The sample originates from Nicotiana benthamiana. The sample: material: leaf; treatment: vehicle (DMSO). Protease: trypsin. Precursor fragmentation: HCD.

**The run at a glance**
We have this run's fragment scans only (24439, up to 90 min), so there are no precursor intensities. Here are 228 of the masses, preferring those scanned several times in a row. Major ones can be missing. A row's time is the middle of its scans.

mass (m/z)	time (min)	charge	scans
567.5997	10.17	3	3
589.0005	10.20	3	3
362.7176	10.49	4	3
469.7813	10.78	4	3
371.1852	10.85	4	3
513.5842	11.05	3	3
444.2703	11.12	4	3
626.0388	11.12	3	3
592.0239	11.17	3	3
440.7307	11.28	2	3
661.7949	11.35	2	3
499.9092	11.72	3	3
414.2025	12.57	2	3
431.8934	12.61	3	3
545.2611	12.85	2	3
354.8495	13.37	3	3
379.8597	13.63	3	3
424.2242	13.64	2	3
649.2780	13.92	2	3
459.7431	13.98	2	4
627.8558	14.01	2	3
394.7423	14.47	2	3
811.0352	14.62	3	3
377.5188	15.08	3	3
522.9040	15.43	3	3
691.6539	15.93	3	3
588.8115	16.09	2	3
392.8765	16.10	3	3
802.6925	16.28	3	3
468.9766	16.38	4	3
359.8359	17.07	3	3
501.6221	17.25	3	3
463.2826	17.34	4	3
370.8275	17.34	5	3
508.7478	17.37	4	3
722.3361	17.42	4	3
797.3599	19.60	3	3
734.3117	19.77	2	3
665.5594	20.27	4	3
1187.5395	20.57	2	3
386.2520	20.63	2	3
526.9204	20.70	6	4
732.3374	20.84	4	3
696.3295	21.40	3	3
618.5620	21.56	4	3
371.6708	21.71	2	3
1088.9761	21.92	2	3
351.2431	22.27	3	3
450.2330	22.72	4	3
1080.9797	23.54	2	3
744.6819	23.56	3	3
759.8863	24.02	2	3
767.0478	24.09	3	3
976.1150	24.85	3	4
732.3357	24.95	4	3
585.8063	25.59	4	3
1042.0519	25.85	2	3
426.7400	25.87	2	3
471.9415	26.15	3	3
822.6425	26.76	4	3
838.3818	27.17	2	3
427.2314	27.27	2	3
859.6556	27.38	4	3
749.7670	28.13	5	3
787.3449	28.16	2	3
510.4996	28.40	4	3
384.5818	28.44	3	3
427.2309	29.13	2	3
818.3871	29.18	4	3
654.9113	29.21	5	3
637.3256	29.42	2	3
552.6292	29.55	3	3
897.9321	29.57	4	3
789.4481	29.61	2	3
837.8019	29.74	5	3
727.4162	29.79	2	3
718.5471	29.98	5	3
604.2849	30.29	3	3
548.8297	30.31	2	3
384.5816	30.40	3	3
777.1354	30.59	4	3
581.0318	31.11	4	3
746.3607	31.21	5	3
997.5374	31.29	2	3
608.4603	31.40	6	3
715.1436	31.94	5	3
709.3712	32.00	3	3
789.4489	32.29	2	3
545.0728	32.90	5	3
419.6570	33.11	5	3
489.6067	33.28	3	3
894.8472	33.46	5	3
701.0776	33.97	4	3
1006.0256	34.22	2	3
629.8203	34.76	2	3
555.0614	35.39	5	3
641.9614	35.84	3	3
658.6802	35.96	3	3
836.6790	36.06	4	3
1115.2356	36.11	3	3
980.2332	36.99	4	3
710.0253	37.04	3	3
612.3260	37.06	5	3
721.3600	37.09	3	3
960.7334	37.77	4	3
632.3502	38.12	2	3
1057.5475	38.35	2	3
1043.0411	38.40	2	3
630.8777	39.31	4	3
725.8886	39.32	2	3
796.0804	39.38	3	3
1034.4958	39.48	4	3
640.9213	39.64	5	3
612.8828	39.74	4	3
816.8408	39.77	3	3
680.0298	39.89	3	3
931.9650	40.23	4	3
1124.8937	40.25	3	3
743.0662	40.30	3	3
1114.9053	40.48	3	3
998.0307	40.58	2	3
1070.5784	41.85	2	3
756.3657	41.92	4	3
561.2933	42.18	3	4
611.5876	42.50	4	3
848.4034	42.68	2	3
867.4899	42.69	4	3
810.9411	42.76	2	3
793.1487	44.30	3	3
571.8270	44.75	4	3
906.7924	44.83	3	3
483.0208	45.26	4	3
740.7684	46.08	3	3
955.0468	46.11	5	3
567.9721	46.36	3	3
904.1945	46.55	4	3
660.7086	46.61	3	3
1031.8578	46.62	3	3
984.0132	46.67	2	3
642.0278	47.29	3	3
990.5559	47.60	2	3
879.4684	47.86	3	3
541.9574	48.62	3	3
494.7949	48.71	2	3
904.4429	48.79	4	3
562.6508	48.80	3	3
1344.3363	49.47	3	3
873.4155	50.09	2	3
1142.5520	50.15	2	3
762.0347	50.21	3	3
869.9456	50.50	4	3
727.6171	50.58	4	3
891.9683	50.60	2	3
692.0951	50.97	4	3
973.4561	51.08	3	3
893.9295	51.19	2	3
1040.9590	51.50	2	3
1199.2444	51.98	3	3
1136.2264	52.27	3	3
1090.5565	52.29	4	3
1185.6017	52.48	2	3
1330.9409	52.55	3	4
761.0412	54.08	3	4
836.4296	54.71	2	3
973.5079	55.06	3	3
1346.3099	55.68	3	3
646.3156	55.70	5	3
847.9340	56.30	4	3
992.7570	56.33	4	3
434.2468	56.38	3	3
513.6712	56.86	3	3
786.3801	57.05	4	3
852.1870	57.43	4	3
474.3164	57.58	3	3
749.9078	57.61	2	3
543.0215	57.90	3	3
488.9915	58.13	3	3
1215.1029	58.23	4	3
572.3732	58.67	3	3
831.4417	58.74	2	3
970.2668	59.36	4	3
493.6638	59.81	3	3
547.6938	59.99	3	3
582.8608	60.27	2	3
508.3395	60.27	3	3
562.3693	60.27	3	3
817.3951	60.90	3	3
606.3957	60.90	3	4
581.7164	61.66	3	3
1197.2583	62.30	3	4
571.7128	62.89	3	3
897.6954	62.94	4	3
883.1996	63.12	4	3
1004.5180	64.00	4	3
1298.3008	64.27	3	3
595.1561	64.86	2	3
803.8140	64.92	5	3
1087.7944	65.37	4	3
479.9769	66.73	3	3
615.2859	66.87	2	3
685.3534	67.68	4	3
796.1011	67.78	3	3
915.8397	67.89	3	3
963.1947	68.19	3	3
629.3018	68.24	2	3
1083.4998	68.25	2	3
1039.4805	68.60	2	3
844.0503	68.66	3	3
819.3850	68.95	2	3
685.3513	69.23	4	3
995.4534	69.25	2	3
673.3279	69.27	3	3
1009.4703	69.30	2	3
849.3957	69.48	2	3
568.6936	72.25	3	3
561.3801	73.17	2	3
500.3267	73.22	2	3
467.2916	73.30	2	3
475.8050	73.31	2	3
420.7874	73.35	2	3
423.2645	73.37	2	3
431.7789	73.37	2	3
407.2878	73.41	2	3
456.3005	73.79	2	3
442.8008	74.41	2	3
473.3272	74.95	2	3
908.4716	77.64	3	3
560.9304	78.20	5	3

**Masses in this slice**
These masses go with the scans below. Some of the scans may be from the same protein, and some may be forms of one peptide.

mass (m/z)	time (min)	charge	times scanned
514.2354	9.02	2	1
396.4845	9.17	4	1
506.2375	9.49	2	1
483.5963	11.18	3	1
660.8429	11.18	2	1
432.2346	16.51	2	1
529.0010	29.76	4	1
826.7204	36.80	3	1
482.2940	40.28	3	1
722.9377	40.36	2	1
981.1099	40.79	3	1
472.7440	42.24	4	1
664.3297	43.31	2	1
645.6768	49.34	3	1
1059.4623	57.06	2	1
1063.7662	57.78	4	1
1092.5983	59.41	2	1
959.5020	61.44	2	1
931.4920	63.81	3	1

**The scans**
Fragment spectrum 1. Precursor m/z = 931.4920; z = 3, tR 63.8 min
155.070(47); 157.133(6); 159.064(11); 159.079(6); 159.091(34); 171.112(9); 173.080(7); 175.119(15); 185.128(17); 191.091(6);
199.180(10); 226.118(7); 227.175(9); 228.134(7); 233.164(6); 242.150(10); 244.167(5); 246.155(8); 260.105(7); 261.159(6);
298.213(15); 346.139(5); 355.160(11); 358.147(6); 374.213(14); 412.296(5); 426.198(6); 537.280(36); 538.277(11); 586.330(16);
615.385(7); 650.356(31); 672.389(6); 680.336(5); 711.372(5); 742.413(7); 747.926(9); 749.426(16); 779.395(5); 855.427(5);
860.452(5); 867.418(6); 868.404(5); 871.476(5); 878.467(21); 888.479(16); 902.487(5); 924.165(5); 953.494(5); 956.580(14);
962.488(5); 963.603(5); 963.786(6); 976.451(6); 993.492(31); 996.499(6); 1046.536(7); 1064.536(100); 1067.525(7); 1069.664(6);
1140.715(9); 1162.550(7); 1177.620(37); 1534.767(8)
Assignments:
| m/z | ion |
|---|---|
| 175.119 | y1 +R |
| 246.155 | y2 +A |
| 374.213 | y3 +Q |
| 537.280 | y4 +Y |
| 650.356 | y5 +L |
| 749.426 | y6 +V |
| 878.467 | y7 +E |
| 993.492 | y8 +D |
| 1064.536 | y9 +A |
| 1177.620 | y10 +I |
| 1534.767 | y13 +GNW |
| 185.128 | b2 +AL |
| 298.213 | b3 +L |
| 888.479 | b8 |
| 860.452 | y7-H2O |
| 1046.536 | y9-H2O |
| 157.133 | a2 |
| 171.112 | internal GI |
| 199.180 | internal LL-CO |
| 227.175 | internal LL |
| 228.134 | internal GIG |
| 233.164 | internal FI-CO |
| 261.159 | internal FI |
| 358.147 | internal GNW |
| 159.091 | W immonium |
Candidate peptides: {"ALLLDQSFISGIGNWIADEVLYQAR": "99%"}
Source protein: Formamidopyrimidine-DNA glycosylase isoform X1 (LOC104211351, A0A1U7V8V1, Nicotiana sylvestris)

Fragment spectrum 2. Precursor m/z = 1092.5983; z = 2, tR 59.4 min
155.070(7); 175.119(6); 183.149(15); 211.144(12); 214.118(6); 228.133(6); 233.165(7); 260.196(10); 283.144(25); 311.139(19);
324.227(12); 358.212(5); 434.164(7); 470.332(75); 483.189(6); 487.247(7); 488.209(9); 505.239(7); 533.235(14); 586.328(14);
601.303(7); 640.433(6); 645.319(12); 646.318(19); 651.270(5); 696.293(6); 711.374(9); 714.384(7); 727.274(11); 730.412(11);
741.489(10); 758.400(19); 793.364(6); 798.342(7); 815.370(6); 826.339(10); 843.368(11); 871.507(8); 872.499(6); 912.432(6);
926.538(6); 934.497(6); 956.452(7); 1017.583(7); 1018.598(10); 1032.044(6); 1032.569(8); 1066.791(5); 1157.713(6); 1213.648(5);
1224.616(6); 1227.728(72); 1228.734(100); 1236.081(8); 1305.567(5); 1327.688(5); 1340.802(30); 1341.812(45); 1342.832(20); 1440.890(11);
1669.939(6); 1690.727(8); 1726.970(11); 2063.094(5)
Assignments:
| m/z | ion |
|---|---|
| 260.196 | y2 +LK |
| 470.332 | y4 +PL |
| 640.433 | y6 +GI |
| 741.489 | y7 +T |
| 1017.583 | y9 +FE |
| 1227.728 | y11 +PL |
| 1340.802 | y12 +L |
| 311.139 | b2 +FY |
| 843.368 | b7 |
| 956.452 | b8 +L |
| 727.274 | b6-NH3 |
| 826.339 | b7-NH3 |
| 283.144 | a2 |
| 815.370 | a7 |
| 324.227 | internal LPL |
| 358.212 | internal PLF |
| 434.164 | internal FGDN |
| 483.189 | internal YFGD |
| 645.319 | internal PLFETG |
| 646.318 | internal PLFETG 13C |
| 1228.734 | y11 13C |
| 1341.812 | y12 13C |
Candidate peptides: {"FYFGDNVLPLFETGIPLLK as its M+1 isotope": "90%"}
Source protein: a variant or close relative of ribose-phosphate diphosphokinase (LOC104227721, A0A1U7WM22, Nicotiana sylvestris)

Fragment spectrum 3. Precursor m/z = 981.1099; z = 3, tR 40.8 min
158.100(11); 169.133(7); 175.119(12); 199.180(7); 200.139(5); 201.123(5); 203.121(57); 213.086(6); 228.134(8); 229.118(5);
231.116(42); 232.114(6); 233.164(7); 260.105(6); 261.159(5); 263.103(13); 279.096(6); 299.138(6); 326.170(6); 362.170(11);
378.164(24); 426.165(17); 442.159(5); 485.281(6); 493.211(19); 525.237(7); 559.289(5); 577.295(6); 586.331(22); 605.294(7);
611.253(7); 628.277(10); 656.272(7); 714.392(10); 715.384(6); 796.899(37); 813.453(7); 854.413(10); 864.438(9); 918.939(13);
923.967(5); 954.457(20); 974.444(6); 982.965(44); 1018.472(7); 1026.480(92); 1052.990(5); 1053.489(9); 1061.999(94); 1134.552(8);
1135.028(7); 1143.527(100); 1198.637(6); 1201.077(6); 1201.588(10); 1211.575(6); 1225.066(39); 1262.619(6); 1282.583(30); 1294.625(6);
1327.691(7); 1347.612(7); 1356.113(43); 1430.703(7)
Assignments:
| m/z | ion |
|---|---|
| 175.119 | y1 +R |
| 864.438 | y7 |
| 796.899 | y13^2 |
| 854.413 | y14^2 +D |
| 918.939 | y15^2 +E |
| 954.457 | y16^2 +A |
| 982.965 | y17^2 +G |
| 1026.480 | y18^2 +S |
| 1061.999 | y19^2 +A |
| 1143.527 | y20^2 +Y |
| 1225.066 | y21^2 +Y |
| 1282.583 | y22^2 +D |
| 1356.113 | y23^2 +F |
| 231.116 | b2 +MV |
| 493.211 | b4 +FD |
| 656.272 | b5 +Y |
| 974.444 | y17-NH3^2 |
| 1052.990 | y19-H2O^2 |
| 1053.489 | y19-NH3^2 |
| 1135.028 | y20-NH3^2 |
| 1347.612 | y23-NH3^2 |
| 203.121 | a2 |
| 628.277 | a5 |
| 263.103 | internal FD |
| 279.096 | internal DY |
| 362.170 | internal VFD |
| 426.165 | internal FDY |
| 442.159 | internal DYY |
| 525.237 | internal VFDY |
Candidate peptides: {"MVFDYYASGAEDQWTLAENRNAFSR": "99%"}
Source protein: (S)-2-hydroxy-acid oxidase (LOC104245167, A0A1U7YAR6, Nicotiana sylvestris)

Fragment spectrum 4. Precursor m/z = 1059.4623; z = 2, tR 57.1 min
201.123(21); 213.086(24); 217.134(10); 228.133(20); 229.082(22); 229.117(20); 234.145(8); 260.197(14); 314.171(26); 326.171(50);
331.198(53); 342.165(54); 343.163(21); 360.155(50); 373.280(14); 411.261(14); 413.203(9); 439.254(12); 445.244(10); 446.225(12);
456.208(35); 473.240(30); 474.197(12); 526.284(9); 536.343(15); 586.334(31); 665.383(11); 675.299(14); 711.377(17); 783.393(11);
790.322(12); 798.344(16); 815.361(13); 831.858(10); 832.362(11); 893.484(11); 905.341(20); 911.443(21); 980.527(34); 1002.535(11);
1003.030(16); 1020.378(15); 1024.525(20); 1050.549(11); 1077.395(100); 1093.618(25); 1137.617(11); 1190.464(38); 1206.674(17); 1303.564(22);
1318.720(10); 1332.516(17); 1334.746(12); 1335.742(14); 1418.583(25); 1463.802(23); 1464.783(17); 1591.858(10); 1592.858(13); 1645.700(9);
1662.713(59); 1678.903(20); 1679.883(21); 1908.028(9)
Assignments:
| m/z | ion |
|---|---|
| 234.145 | y2 +SK |
| 331.198 | y3 +P |
| 446.225 | y4 +D |
| 675.299 | y6 +ND |
| 790.322 | y7 +D |
| 905.341 | y8 +D |
| 1020.378 | y9 +D |
| 1077.395 | y10 +G |
| 1303.564 | y12 +LL |
| 1418.583 | y13 +D |
| 1662.713 | y15 +PF |
| 831.858 | y15^2 |
| 229.082 | b2 +(+42.01)-AD |
| 342.165 | b3 +L |
| 456.208 | b4 +N |
| 815.361 | b7 +PFD |
| 1645.700 | y15-NH3 |
| 314.171 | a3 |
| 201.123 | internal DL-CO |
| 213.086 | internal DP |
| 228.133 | internal LN |
| 229.117 | internal DL |
| 343.163 | internal DLN |
| 360.155 | internal PFD |
| 473.240 | internal PFDL |
| 474.197 | internal NPFD |
| 832.362 | y15^2 13C |
Candidate peptides: {"(+42.01)-ADLNPFDLLGDDDNDDPSK": "99%"}
Source protein: Plasminogen activator inhibitor 1 RNA-binding protein-like (LOC104226063, A0A1U7WC67, Nicotiana sylvestris)

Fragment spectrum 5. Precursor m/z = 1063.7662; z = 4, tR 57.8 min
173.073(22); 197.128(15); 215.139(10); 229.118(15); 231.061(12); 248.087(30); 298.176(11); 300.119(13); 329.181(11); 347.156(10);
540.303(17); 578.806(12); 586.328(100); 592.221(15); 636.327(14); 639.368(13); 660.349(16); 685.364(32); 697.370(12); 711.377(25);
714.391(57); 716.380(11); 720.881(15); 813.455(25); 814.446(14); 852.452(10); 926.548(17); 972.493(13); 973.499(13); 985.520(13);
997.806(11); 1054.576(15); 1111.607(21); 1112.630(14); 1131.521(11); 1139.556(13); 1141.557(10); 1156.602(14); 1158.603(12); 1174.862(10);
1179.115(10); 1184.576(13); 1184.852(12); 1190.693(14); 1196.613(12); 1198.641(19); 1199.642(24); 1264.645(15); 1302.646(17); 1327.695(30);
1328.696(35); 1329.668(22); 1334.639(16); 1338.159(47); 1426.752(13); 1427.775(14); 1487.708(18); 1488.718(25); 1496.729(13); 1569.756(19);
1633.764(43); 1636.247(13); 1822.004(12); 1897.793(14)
Assignments:
| m/z | ion |
|---|---|
| 248.087 | y2 +DN |
| 347.156 | y3 +V |
| 985.520 | y9 |
| 660.349 | b5 |
| 972.493 | b9 |
| 1156.602 | b11 +LA |
| 578.806 | b11^2 |
| 685.364 | b13^2 +NV |
| 720.881 | b14^2 +A |
| 1302.646 | b24^2 |
| 1338.159 | b25^2 +A |
| 1487.708 | b28^2 +PSD |
| 1633.764 | b30^2 +YE |
| 231.061 | y2-NH3 |
| 298.176 | internal PSL |
| 300.119 | internal PSD |
| 329.181 | internal TGGL |
| 540.303 | internal PSLIE |
| 592.221 | internal PSDYE |
| 639.368 | internal PSLIEV |
| 973.499 | b9 13C |
Candidate peptides: {"FRQDLPTGGLANVAATFMNLHGYEAPSDYEPSLIEVVDN as its M+1 isotope": "90%"}
Source protein: a variant or close relative of 2,3-bisphosphoglycerate-independent phosphoglycerate mutase (P35494, Nicotiana tabacum)

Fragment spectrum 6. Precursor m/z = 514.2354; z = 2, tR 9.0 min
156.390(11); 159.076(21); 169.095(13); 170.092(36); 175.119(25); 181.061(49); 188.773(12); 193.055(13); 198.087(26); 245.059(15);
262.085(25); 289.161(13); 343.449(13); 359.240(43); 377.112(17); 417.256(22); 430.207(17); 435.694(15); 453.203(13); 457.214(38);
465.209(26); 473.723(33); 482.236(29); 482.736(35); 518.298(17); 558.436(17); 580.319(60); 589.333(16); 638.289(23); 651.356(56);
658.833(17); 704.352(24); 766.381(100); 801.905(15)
Assignments:
| m/z | ion |
|---|---|
| 417.256 | y3 +NRK |
| 580.319 | y4 +Y |
| 651.356 | y5 +A |
| 766.381 | y6 +D |
| 457.214 | y7^2 +M(+15.99) |
| 262.085 | b2 +NM(+15.99) |
| 377.112 | b3 +D |
| 198.087 | b2-CH4SO |
| 245.059 | b2-NH3 |
| 482.236 | p-CH4SO^2 |
| 482.736 | p-CH4SO^2 13C |
Candidate peptides: {"NM(+15.99)DAYNRK": "99%"}
Source protein: HMG1/2-like protein (LOC104248870, A0A1U7YXR9, Nicotiana sylvestris)

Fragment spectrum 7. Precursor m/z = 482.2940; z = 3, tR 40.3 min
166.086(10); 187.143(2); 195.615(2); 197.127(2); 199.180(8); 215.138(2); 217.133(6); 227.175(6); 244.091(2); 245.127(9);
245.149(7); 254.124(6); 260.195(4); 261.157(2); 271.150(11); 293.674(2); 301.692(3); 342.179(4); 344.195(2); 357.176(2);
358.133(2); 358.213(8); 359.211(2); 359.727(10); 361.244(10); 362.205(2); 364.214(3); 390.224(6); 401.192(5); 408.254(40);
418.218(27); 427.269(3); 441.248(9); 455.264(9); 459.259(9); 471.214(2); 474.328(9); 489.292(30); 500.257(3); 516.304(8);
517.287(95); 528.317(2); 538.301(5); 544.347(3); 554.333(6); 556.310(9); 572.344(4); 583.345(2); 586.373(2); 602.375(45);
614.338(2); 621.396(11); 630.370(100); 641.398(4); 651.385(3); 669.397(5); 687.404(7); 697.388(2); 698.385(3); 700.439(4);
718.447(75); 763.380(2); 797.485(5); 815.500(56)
Assignments:
| m/z | ion |
|---|---|
| 260.195 | y2 +LK |
| 361.244 | y3 +T |
| 474.328 | y4 +L |
| 621.396 | y5 +F |
| 718.447 | y6 +P |
| 359.727 | y6^2 |
| 815.500 | y7 +P |
| 408.254 | y7^2 |
| 271.150 | b2 +NR |
| 418.218 | b3 +F |
| 517.287 | b4 +V |
| 630.370 | b5 +L |
| 364.214 | b6^2 +P |
| 700.439 | y6-H2O |
| 797.485 | y7-H2O |
| 254.124 | b2-NH3 |
| 401.192 | b3-NH3 |
| 500.257 | b4-NH3 |
| 390.224 | a3 |
| 489.292 | a4 |
| 602.375 | a5 |
| 187.143 | internal LT-CO |
| 197.127 | internal LT-H2O |
| 215.138 | internal LT |
| 217.133 | internal PF-CO |
| 245.127 | internal PF |
| 261.157 | internal FL |
| 342.179 | internal PPF |
| 344.195 | internal FLT-H2O |
| 358.213 | internal PFL |
| 362.205 | internal FLT |
| 455.264 | internal LPPF |
| 459.259 | internal PFLT |
| 556.310 | internal PPFLT |
| 572.344 | internal PFLTL |
| 669.397 | internal PPFLTL |
Candidate peptides: {"NRFVLPPFLTLK": "99%"}
Source protein: (S)-2-hydroxy-acid oxidase (LOC104245167, A0A1U7YAR6, Nicotiana sylvestris)

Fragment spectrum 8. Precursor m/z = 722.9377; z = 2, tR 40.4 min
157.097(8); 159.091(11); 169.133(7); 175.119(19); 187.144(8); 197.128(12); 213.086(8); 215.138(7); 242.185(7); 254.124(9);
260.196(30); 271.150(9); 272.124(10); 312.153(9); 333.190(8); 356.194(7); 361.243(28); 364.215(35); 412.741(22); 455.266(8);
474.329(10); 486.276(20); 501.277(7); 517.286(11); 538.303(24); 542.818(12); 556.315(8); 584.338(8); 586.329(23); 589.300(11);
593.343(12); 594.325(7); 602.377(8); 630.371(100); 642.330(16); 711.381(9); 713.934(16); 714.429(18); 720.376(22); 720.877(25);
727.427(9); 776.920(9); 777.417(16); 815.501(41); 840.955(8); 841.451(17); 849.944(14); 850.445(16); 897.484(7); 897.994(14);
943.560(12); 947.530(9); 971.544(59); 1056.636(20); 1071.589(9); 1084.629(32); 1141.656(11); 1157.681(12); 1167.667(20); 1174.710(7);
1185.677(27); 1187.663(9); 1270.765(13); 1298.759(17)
Same neutral mass as scan 7, at another charge and at about the same time. The peaks in common include scan 7's b2, b4, b5, b6^2, y2, y3, y4 and y7.
Assignments:
| m/z | ion |
|---|---|
| 260.196 | y2 +LK |
| 361.243 | y3 +T |
| 474.329 | y4 +L |
| 815.501 | y7 +PPF |
| 1174.710 | y10 +FVL |
| 271.150 | b2 +NR |
| 517.286 | b4 +FV |
| 630.371 | b5 +L |
| 727.427 | b6 +P |
| 364.215 | b6^2 |
| 412.741 | b7^2 +P |
| 971.544 | b8 +F |
| 486.276 | b8^2 |
| 1084.629 | b9 +L |
| 542.818 | b9^2 |
| 1185.677 | b10 +T |
| 593.343 | b10^2 |
| 1298.759 | b11 +L |
| 242.185 | y2-H2O |
| 254.124 | b2-NH3 |
| 1167.667 | b10-H2O |
| 584.338 | b10-H2O^2 |
| 602.377 | a5 |
| 1056.636 | a9 |
| 1157.681 | a10 |
| 1270.765 | a11 |
| 713.934 | p-H2O^2 |
| 714.429 | p-NH3^2 |
| 187.144 | internal LT-CO |
| 197.128 | internal LT-H2O |
| 215.138 | internal LT |
| 455.266 | internal LPPF |
| 556.315 | internal PPFLT |
Candidate peptides: {"NRFVLPPFLTLK": "99%"}
Source protein: (S)-2-hydroxy-acid oxidase (LOC104245167, A0A1U7YAR6, Nicotiana sylvestris)

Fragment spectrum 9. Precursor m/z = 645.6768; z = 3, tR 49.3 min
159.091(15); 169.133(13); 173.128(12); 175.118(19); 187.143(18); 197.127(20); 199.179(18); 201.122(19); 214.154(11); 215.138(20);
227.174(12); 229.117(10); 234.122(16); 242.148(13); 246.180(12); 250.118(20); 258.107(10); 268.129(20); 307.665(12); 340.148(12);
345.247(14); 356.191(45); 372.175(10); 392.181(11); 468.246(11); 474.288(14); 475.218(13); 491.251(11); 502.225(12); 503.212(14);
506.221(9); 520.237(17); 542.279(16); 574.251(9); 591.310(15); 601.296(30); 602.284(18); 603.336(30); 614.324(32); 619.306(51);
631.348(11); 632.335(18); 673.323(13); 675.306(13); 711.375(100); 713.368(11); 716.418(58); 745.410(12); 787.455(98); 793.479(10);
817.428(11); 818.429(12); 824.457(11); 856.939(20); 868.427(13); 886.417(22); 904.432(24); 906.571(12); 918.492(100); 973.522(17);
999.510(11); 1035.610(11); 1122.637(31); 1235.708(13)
Assignments:
| m/z | ion |
|---|---|
| 246.180 | y2 +VK |
| 345.247 | y3 +V |
| 173.128 | y3^2 |
| 474.288 | y4 +E |
| 603.336 | y5 +E |
| 716.418 | y6 +L |
| 787.455 | y7 +A |
| 918.492 | y8 +M |
| 242.148 | b2 +QL |
| 520.237 | b4 +DY |
| 619.306 | b5 +V |
| 904.432 | b8 +PST |
| 340.148 | b3-NH3 |
| 502.225 | b4-H2O |
| 503.212 | b4-NH3 |
| 601.296 | b5-H2O |
| 602.284 | b5-NH3 |
| 886.417 | b8-H2O |
| 999.510 | b9-H2O |
| 214.154 | a2 |
| 591.310 | a5 |
| 169.133 | internal VP-CO |
| 187.143 | internal TI-CO |
| 197.127 | internal VP |
| 201.122 | internal LD-CO |
| 215.138 | internal TI |
| 229.117 | internal LD |
| 372.175 | internal LEE |
| 392.181 | internal LDY |
| 475.218 | internal DYVP |
| 491.251 | internal LDYV |
Candidate peptides: {"QLDYVPSTIMALEEVVK": "99%"}
Source protein: (S)-2-hydroxy-acid oxidase (LOC104245167, A0A1U7YAR6, Nicotiana sylvestris)

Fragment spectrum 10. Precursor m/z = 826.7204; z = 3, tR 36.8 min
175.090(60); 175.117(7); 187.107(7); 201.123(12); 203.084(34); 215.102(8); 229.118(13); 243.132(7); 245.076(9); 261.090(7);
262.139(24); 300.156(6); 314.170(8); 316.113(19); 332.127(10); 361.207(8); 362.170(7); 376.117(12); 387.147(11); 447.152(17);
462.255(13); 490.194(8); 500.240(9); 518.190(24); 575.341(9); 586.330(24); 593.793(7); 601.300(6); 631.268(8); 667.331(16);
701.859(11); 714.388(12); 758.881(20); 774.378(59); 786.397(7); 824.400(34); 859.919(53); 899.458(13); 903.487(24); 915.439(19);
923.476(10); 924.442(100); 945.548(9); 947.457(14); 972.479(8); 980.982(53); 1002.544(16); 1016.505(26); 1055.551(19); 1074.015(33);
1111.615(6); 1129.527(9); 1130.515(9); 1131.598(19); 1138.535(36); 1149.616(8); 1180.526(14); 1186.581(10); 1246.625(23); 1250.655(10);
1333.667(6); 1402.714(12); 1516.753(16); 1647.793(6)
Assignments:
| m/z | ion |
|---|---|
| 262.139 | y2 +DK |
| 361.207 | y3 +V |
| 462.255 | y4 +T |
| 575.341 | y5 +I |
| 903.487 | y8 +GRD |
| 1131.598 | y10 +LD |
| 1246.625 | y11 +D |
| 1402.714 | y13 +GV |
| 701.859 | y13^2 |
| 1516.753 | y14 +N |
| 758.881 | y14^2 |
| 1647.793 | y15 +M |
| 824.400 | y15^2 |
| 859.919 | y16^2 +A |
| 924.442 | y17^2 +E |
| 980.982 | y18^2 +I |
| 1016.505 | y19^2 +A |
| 1074.015 | y20^2 +D |
| 1138.535 | y21^2 +E |
| 203.084 | b2 +AM |
| 332.127 | b3 +E |
| 447.152 | b4 +D |
| 518.190 | b5 +A |
| 631.268 | b6 +I |
| 915.439 | y17-H2O^2 |
| 1129.527 | y21-H2O^2 |
| 175.090 | a2 |
| 490.194 | a5 |
| 187.107 | internal VD-CO |
| 201.123 | internal TV |
| 215.102 | internal VD |
| 229.118 | internal DL |
| 243.132 | internal IE |
| 245.076 | internal ED |
| 261.090 | internal ME |
| 300.156 | internal DAI |
| 314.170 | internal AIE |
| 316.113 | internal EDA |
| 376.117 | internal MED |
Candidate peptides: {"AMEDAIEAMNGVDLDGRDITVDK": "99%"}
Source protein: Glycine-rich RNA-binding protein-like (LOC104235736, Q42412, Nicotiana sylvestris)

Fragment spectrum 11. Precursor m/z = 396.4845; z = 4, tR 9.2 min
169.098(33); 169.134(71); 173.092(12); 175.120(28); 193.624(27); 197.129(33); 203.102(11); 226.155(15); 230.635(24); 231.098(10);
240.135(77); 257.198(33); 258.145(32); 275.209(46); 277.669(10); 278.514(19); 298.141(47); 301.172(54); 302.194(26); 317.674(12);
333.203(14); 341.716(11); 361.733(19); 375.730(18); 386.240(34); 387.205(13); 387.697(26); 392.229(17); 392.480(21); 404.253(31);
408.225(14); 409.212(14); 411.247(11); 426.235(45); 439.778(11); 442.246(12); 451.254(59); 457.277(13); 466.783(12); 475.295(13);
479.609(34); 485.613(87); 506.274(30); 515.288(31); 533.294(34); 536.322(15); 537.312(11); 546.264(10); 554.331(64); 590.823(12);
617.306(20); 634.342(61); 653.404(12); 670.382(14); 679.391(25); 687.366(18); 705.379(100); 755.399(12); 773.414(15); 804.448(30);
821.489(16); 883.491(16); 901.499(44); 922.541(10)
Assignments:
| m/z | ion |
|---|---|
| 275.209 | y2 +KK |
| 404.253 | y3 +E |
| 533.294 | y4 +E |
| 634.342 | y5 +T |
| 317.674 | y5^2 |
| 705.379 | y6 +A |
| 804.448 | y7 +V |
| 901.499 | y8 +P |
| 451.254 | y8^2 |
| 301.172 | y8^3 |
| 679.391 | y12^2 |
| 485.613 | y13^3 +P |
| 226.155 | b2 +KP |
| 426.235 | b4 +AE |
| 554.331 | b5 +K |
| 277.669 | b5^2 |
| 341.716 | b6^2 +K |
| 439.778 | b8^2 +PV |
| 475.295 | b9^2 +A |
| 479.609 | b13^3 |
| 257.198 | y2-H2O |
| 386.240 | y3-H2O |
| 193.624 | y3-H2O^2 |
| 515.288 | y4-H2O |
| 258.145 | y4-H2O^2 |
| 687.366 | y6-H2O |
| 883.491 | y8-H2O |
| 442.246 | y8-H2O^2 |
| 670.382 | y12-H2O^2 |
| 408.225 | b4-H2O |
| 409.212 | b4-NH3 |
| 536.322 | b5-H2O |
| 333.203 | b6-NH3^2 |
| 466.783 | b9-NH3^2 |
| 392.229 | p-NH3^4 |
| 169.098 | internal PA |
| 169.134 | internal PV-CO |
| 173.092 | internal AT |
| 197.129 | internal PV |
| 203.102 | internal TE-CO |
| 231.098 | internal TE |
| 298.141 | internal PAE |
| 457.277 | internal AEKK |
| 392.480 | p-NH3^4 13C |
Candidate peptides: {"KPAEKKPVATEEKK": "99%"}
Source protein: Histone H2B (LOC104245889, A0A1U7Y9V8, Nicotiana sylvestris)

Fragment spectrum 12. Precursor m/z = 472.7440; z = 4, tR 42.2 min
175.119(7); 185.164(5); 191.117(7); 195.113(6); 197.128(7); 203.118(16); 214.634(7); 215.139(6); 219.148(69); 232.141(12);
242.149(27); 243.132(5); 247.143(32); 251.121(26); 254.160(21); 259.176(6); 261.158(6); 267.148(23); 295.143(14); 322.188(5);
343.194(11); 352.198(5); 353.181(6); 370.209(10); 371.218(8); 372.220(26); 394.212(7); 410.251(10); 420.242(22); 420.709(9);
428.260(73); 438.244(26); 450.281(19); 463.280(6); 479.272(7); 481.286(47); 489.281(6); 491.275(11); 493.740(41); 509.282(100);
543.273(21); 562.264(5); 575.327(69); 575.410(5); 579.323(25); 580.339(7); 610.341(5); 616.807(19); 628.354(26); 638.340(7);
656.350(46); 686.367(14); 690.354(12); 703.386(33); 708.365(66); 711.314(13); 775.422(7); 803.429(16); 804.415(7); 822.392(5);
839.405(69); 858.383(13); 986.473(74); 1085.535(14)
Assignments:
| m/z | ion |
|---|---|
| 450.281 | y3 +FRK |
| 579.323 | y4 +E |
| 708.365 | y5 +E |
| 839.405 | y6 +M |
| 986.473 | y7 +F |
| 493.740 | y7^2 |
| 1085.535 | y8 +V |
| 543.273 | y8^2 |
| 616.807 | y9^2 +F |
| 254.160 | b2 +RP |
| 438.244 | b4 +PS |
| 509.282 | b5 +A |
| 656.350 | b6 +F |
| 491.275 | b5-H2O |
| 638.340 | b6-H2O |
| 410.251 | a4 |
| 481.286 | a5 |
| 628.354 | a6 |
| 195.113 | internal PP |
| 219.148 | internal FV-CO |
| 247.143 | internal FV |
| 267.148 | internal FF-CO |
| 295.143 | internal FF |
| 353.181 | internal PPSA |
| 394.212 | internal FFV |
| 562.264 | internal EEFR |
Candidate peptides: {"RPPSAFFVFMEEFRK": "99%"}
Source protein: HMG1/2-like protein (LOC104248870, A0A1U7YXR9, Nicotiana sylvestris)

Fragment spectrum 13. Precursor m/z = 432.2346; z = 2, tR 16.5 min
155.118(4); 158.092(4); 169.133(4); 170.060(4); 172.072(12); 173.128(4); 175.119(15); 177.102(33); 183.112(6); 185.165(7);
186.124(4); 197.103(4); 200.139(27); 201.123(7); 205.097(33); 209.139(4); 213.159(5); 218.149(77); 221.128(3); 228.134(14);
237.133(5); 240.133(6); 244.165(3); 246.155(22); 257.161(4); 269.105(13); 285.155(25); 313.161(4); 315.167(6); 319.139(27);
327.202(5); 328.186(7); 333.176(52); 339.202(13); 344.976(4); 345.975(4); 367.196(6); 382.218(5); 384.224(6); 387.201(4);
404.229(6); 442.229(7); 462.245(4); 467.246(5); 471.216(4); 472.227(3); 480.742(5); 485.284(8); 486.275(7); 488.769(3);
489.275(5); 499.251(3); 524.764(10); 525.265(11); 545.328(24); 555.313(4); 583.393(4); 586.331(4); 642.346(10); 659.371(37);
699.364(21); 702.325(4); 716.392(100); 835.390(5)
Assignments:
| m/z | ion |
|---|---|
| 218.149 | y2 +AK |
| 333.176 | y3 +D |
| 545.328 | y5 +LV |
| 659.371 | y6 +N |
| 716.392 | y7 +G |
| 205.097 | b2 +FG |
| 319.139 | b3 +N |
| 200.139 | y2-H2O |
| 201.123 | y2-NH3 |
| 315.167 | y3-H2O |
| 642.346 | y6-NH3 |
| 699.364 | y7-NH3 |
| 177.102 | a2 |
| 172.072 | internal GN |
| 185.165 | internal LV-CO |
| 213.159 | internal LV |
| 228.134 | internal NL |
| 285.155 | internal GNL |
| 327.202 | internal NLV |
| 328.186 | internal LVD |
| 384.224 | internal GNLV |
| 442.229 | internal NLVD |
Candidate peptides: {"FGNLVDAK": "85%"}
Source protein: Glycine-rich RNA-binding protein-like (LOC104235736, Q42412, Nicotiana sylvestris)

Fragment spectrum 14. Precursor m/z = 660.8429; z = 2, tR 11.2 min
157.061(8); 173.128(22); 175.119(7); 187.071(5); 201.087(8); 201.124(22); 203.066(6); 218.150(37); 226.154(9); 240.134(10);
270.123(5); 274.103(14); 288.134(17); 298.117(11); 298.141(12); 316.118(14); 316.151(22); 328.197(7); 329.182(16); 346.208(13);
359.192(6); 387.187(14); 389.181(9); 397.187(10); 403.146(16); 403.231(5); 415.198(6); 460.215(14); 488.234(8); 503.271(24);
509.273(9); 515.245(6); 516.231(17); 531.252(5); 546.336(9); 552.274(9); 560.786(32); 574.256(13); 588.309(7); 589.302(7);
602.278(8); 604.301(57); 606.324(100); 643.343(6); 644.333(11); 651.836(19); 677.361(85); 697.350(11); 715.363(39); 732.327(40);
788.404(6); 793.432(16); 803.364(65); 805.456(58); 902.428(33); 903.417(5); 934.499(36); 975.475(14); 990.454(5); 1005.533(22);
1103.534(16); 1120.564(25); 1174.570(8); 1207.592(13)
Assignments:
| m/z | ion |
|---|---|
| 218.150 | y2 +AK |
| 346.208 | y3 +Q |
| 509.273 | y4 +Y |
| 606.324 | y5 +P |
| 677.361 | y6 +A |
| 805.456 | y7 +K |
| 403.231 | y7^2 |
| 934.499 | y8 +E |
| 1005.533 | y9 +A |
| 503.271 | y9^2 |
| 1120.564 | y10 +D |
| 560.786 | y10^2 |
| 1207.592 | y11 +S |
| 604.301 | y11^2 |
| 201.124 | b2 +LS |
| 316.151 | b3 +D |
| 387.187 | b4 +A |
| 516.231 | b5 +E |
| 644.333 | b6 +K |
| 715.363 | b7 +A |
| 975.475 | b9 +PY |
| 1103.534 | b10 +Q |
| 552.274 | b10^2 |
| 1174.570 | b11 +A |
| 328.197 | y3-H2O |
| 329.182 | y3-NH3 |
| 589.302 | y5-NH3 |
| 298.141 | b3-H2O |
| 697.350 | b7-H2O |
| 173.128 | a2 |
| 359.192 | a4 |
| 488.234 | a5 |
| 651.836 | p-H2O^2 |
| 187.071 | internal DA |
| 201.087 | internal AE |
| 203.066 | internal SD |
| 274.103 | internal SDA |
| 389.181 | internal PYQ |
| 403.146 | internal SDAE |
| 460.215 | internal APYQ |
Candidate peptides: {"LSDAEKAPYQAK": "99%"}
Source protein: HMG1/2-like protein (LOC104248870, A0A1U7YXR9, Nicotiana sylvestris)

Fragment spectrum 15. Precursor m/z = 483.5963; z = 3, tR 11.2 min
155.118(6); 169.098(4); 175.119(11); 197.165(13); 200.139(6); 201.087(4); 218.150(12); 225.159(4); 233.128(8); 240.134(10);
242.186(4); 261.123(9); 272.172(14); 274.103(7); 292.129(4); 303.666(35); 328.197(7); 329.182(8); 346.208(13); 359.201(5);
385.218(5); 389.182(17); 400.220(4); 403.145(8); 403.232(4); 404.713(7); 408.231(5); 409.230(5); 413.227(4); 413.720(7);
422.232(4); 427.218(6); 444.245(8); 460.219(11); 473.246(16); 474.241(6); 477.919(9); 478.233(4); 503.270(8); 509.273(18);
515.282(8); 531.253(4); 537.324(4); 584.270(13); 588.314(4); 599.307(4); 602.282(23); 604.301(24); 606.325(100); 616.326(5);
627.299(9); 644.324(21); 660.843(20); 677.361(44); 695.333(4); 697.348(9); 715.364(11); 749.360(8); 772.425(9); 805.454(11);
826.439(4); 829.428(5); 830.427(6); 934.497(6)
Against scan 14, this peptide measures about 128.10 Da heavier. Shared peaks include scan 14's y4, y5, y6, y7, y7^2, y8, y9^2 and y11^2. Shifted by that mass: that scan's b3 to 444.245 (b4 here), b4 to 515.282 (b5 here), b5 to 644.324 (b6 here), b6 to 772.425 (b7 here).
Assignments:
| m/z | ion |
|---|---|
| 218.150 | y2 +AK |
| 346.208 | y3 +Q |
| 509.273 | y4 +Y |
| 606.325 | y5 +P |
| 303.666 | y5^2 |
| 677.361 | y6 +A |
| 805.454 | y7 +K |
| 403.232 | y7^2 |
| 934.497 | y8 +E |
| 503.270 | y9^2 +A |
| 604.301 | y11^2 +SD |
| 660.843 | y12^2 +L |
| 242.186 | b2 +KL |
| 444.245 | b4 +SD |
| 515.282 | b5 +A |
| 644.324 | b6 +E |
| 772.425 | b7 +K |
| 422.232 | b8^2 +A |
| 200.139 | y2-H2O |
| 328.197 | y3-H2O |
| 329.182 | y3-NH3 |
| 225.159 | b2-NH3 |
| 427.218 | b4-NH3 |
| 627.299 | b6-NH3 |
| 413.227 | b8-H2O^2 |
| 413.720 | b8-NH3^2 |
| 616.326 | a6 |
| 477.919 | p-NH3^3 |
| 169.098 | internal AP |
| 201.087 | internal AE |
| 233.128 | internal PY-CO |
| 261.123 | internal PY |
| 274.103 | internal SDA |
| 292.129 | internal YQ |
| 389.182 | internal PYQ |
| 400.220 | internal AEKA |
| 403.145 | internal SDAE |
| 460.219 | internal APYQ |
Candidate peptides: {"KLSDAEKAPYQAK": "99%"}
Source protein: HMG1/2-like protein (LOC104248870, A0A1U7YXR9, Nicotiana sylvestris)

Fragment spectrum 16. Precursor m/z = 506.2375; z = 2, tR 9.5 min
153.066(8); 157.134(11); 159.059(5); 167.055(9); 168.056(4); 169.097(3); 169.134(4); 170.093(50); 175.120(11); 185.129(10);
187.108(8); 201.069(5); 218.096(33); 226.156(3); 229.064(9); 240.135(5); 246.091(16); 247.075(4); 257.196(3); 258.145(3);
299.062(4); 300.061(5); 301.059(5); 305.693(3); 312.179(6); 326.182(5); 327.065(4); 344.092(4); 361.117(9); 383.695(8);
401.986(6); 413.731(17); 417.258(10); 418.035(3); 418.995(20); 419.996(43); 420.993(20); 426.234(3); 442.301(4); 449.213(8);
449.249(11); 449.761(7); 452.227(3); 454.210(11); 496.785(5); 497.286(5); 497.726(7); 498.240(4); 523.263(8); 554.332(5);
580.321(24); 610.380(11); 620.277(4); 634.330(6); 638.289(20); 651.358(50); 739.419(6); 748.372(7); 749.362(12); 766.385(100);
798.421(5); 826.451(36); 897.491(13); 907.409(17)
Compared with scan 6, this peptide measures about 16.00 Da lighter. Shared peaks include scan 6's y3, y4, y5 and y6. Moved by the same mass, divided by the ion's charge: that scan's b2 to 246.091, b3 to 361.117, y7^2 to 449.213.
Assignments:
| m/z | ion |
|---|---|
| 417.258 | y3 +NRK |
| 580.321 | y4 +Y |
| 651.358 | y5 +A |
| 326.182 | y5^2 |
| 766.385 | y6 +D |
| 383.695 | y6^2 |
| 449.213 | y7^2 +M |
| 246.091 | b2 +NM |
| 361.117 | b3 +D |
| 634.330 | y5-NH3 |
| 748.372 | y6-H2O |
| 749.362 | y6-NH3 |
| 229.064 | b2-NH3 |
| 344.092 | b3-NH3 |
| 218.096 | a2 |
| 497.726 | p-NH3^2 |
Candidate peptides: {"NMDAYNRK": "98%"}
Source protein: HMG1/2-like protein (LOC104248870, A0A1U7YXR9, Nicotiana sylvestris)

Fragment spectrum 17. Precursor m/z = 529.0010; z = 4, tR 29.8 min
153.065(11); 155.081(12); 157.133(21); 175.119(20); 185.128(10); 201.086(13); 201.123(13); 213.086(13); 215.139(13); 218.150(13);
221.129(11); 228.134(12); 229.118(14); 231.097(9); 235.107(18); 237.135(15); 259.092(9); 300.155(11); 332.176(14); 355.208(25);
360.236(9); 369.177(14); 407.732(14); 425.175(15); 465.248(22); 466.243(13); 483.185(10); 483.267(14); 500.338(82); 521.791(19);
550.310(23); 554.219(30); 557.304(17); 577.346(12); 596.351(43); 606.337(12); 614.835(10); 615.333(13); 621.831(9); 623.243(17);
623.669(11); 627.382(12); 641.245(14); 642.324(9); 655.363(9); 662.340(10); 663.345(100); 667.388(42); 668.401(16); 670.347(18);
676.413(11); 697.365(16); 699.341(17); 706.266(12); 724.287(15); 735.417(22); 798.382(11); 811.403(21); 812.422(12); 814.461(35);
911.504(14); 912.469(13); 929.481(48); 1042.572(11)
Assignments:
| m/z | ion |
|---|---|
| 218.150 | y2 +AK |
| 355.208 | y3 +H |
| 483.267 | y4 +Q |
| 596.351 | y5 +L |
| 667.388 | y6 +A |
| 814.461 | y7 +F |
| 407.732 | y7^2 |
| 929.481 | y8 +D |
| 465.248 | y8^2 |
| 1042.572 | y9 +L |
| 521.791 | y9^2 |
| 557.304 | y10^2 +A |
| 621.831 | y11^2 +E |
| 425.175 | b4 |
| 554.219 | b5 +E |
| 641.245 | b6 +S |
| 201.123 | y2-NH3 |
| 466.243 | y4-NH3 |
| 912.469 | y8-NH3 |
| 623.243 | b6-H2O |
| 724.287 | b7-H2O |
| 300.155 | internal ALD |
| 483.185 | internal SHEE |
Candidate peptides: {"ASHEESTEEALDFALQHAK": "99%"}
Source protein: Pyruvate kinase, cytosolic isozyme (Q42954, Nicotiana tabacum)

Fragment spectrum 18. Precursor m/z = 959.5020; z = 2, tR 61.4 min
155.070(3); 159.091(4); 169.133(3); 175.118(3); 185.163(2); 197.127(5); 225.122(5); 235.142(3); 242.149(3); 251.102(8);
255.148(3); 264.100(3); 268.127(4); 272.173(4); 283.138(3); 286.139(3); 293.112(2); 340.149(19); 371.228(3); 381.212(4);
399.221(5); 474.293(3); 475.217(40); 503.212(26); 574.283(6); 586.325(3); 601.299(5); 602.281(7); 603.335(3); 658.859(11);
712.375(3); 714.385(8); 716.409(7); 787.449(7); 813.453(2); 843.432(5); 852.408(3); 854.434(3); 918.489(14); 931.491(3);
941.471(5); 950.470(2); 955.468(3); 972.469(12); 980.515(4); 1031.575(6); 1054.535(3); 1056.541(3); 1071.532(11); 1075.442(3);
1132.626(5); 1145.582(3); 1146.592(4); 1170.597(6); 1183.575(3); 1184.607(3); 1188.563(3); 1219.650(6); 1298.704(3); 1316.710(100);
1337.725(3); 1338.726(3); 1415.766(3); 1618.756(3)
Compared with scan 9, the neutral mass is about 17.02 Da lighter. The peaks in common include that scan's y4, y5, y6, y7 and y8. Moved by the same mass: scan 9's b2 to 225.122, b4 to 503.212, b5 to 602.281.
Assignments:
| m/z | ion |
|---|---|
| 474.293 | y4 |
| 603.335 | y5 +E |
| 716.409 | y6 +L |
| 787.449 | y7 +A |
| 918.489 | y8 +M |
| 1031.575 | y9 +I |
| 1132.626 | y10 +T |
| 1219.650 | y11 +S |
| 1316.710 | y12 +P |
| 658.859 | y12^2 |
| 1415.766 | y13 +V |
| 225.122 | b2 +(-17.03)-QL |
| 340.149 | b3 +D |
| 503.212 | b4 +Y |
| 602.281 | b5 +V |
| 1298.704 | y12-H2O |
| 197.127 | a2 |
| 475.217 | a4 |
| 574.283 | a5 |
| 268.127 | internal PST-H2O |
| 286.139 | internal PST |
| 399.221 | internal PSTI |
| 601.299 | internal PSTIMA |
Candidate peptides: {"(-17.03)-QLDYVPSTIMALEEVVK": "99%"}
Source protein: (S)-2-hydroxy-acid oxidase (LOC104245167, A0A1U7YAR6, Nicotiana sylvestris)

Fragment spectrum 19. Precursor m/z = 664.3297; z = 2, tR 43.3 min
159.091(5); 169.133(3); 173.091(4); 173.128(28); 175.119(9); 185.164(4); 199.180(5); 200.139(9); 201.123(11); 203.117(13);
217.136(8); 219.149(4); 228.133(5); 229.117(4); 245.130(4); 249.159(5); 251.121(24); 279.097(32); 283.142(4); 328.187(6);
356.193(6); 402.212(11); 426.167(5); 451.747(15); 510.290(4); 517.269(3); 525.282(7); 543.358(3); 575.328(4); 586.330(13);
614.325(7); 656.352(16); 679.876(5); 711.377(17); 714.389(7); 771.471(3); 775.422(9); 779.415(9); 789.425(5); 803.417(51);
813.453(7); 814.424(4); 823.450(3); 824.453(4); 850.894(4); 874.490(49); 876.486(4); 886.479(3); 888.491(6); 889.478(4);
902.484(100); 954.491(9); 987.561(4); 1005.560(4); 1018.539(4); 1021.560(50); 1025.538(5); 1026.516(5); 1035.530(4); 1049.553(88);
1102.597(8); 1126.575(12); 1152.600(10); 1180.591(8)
Compared with scan 12, the neutral mass is about 560.30 Da lighter. Shared peaks include scan 12's b6. Moved by the same mass: that scan's y6 to 279.097 (y2 here), y7 to 426.167 (y3 here).
Assignments:
| m/z | ion |
|---|---|
| 279.097 | y2 +ME |
| 426.167 | y3 +F |
| 656.352 | b6 |
| 803.417 | b7 +F |
| 402.212 | b7^2 |
| 902.484 | b8 +V |
| 451.747 | b8^2 |
| 1049.553 | b9 +F |
| 525.282 | b9^2 |
| 1180.591 | b10 +M |
| 775.422 | a7 |
| 874.490 | a8 |
| 1021.560 | a9 |
| 1152.600 | a10 |
Candidate peptides: {"RPPSAFFVFME": "98%"}
Source protein: HMG1/2-like protein (LOC104248870, A0A1U7YXR9, Nicotiana sylvestris)

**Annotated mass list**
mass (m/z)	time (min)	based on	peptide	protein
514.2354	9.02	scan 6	NM(+15.99)DAYNRK	HMG1/2-like protein (A0A1U7YXR9)
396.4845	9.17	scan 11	KPAEKKPVATEEKK	Histone H2B (A0A1U7Y9V8)
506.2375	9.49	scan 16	NMDAYNRK	HMG1/2-like protein (A0A1U7YXR9)
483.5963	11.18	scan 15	KLSDAEKAPYQAK	HMG1/2-like protein (A0A1U7YXR9)
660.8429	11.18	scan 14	LSDAEKAPYQAK	HMG1/2-like protein (A0A1U7YXR9)
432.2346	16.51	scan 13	FGNLVDAK	Glycine-rich RNA-binding protein-like (Q42412)
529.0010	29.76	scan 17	ASHEESTEEALDFALQHAK	Pyruvate kinase, cytosolic isozyme (Q42954)
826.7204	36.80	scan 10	AMEDAIEAMNGVDLDGRDITVDK	Glycine-rich RNA-binding protein-like (Q42412)
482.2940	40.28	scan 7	NRFVLPPFLTLK	(S)-2-hydroxy-acid oxidase (A0A1U7YAR6)
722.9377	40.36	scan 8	NRFVLPPFLTLK	(S)-2-hydroxy-acid oxidase (A0A1U7YAR6)
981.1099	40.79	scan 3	MVFDYYASGAEDQWTLAENRNAFSR	(S)-2-hydroxy-acid oxidase (A0A1U7YAR6)
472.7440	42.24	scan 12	RPPSAFFVFMEEFRK	HMG1/2-like protein (A0A1U7YXR9)
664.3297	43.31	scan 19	RPPSAFFVFME	HMG1/2-like protein (A0A1U7YXR9)
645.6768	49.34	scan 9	QLDYVPSTIMALEEVVK	(S)-2-hydroxy-acid oxidase (A0A1U7YAR6)
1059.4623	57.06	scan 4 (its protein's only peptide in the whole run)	(+42.01)-ADLNPFDLLGDDDNDDPSK	Plasminogen activator inhibitor 1 RNA-binding protein-like (A0A1U7WC67) (rests on one peptide)
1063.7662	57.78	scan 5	FRQDLPTGGLANVAATFMNLHGYEAPSDYEPSLIEVVDN as its M+1 isotope	a variant or close relative of 2,3-bisphosphoglycerate-independent phosphoglycerate mutase (P35494)
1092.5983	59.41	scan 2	FYFGDNVLPLFETGIPLLK as its M+1 isotope	a variant or close relative of ribose-phosphate diphosphokinase (A0A1U7WM22)
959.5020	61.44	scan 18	(-17.03)-QLDYVPSTIMALEEVVK	(S)-2-hydroxy-acid oxidase (A0A1U7YAR6)
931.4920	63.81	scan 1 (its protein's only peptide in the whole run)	ALLLDQSFISGIGNWIADEVLYQAR	Formamidopyrimidine-DNA glycosylase isoform X1 (A0A1U7V8V1) (rests on one peptide)

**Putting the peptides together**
- Scans 3, 7, 8, 9 and 18: 3 peptides of (S)-2-hydroxy-acid oxidase (LOC104245167, A0A1U7YAR6, Nicotiana sylvestris). These scans cover residues 21-45, 171-182 and 259-275 of its 371 residues.
- Scans 6, 12, 14, 15, 16 and 19: 5 peptides of HMG1/2-like protein (LOC104248870, A0A1U7YXR9, Nicotiana sylvestris). These scans cover residues 38-52, 77-89 and 100-107 of its 141 residues.
- Scans 10 and 13: 2 peptides of Glycine-rich RNA-binding protein-like (LOC104235736, Q42412, Nicotiana sylvestris). These scans cover residues 29-36 and 59-81 of its 209 residues.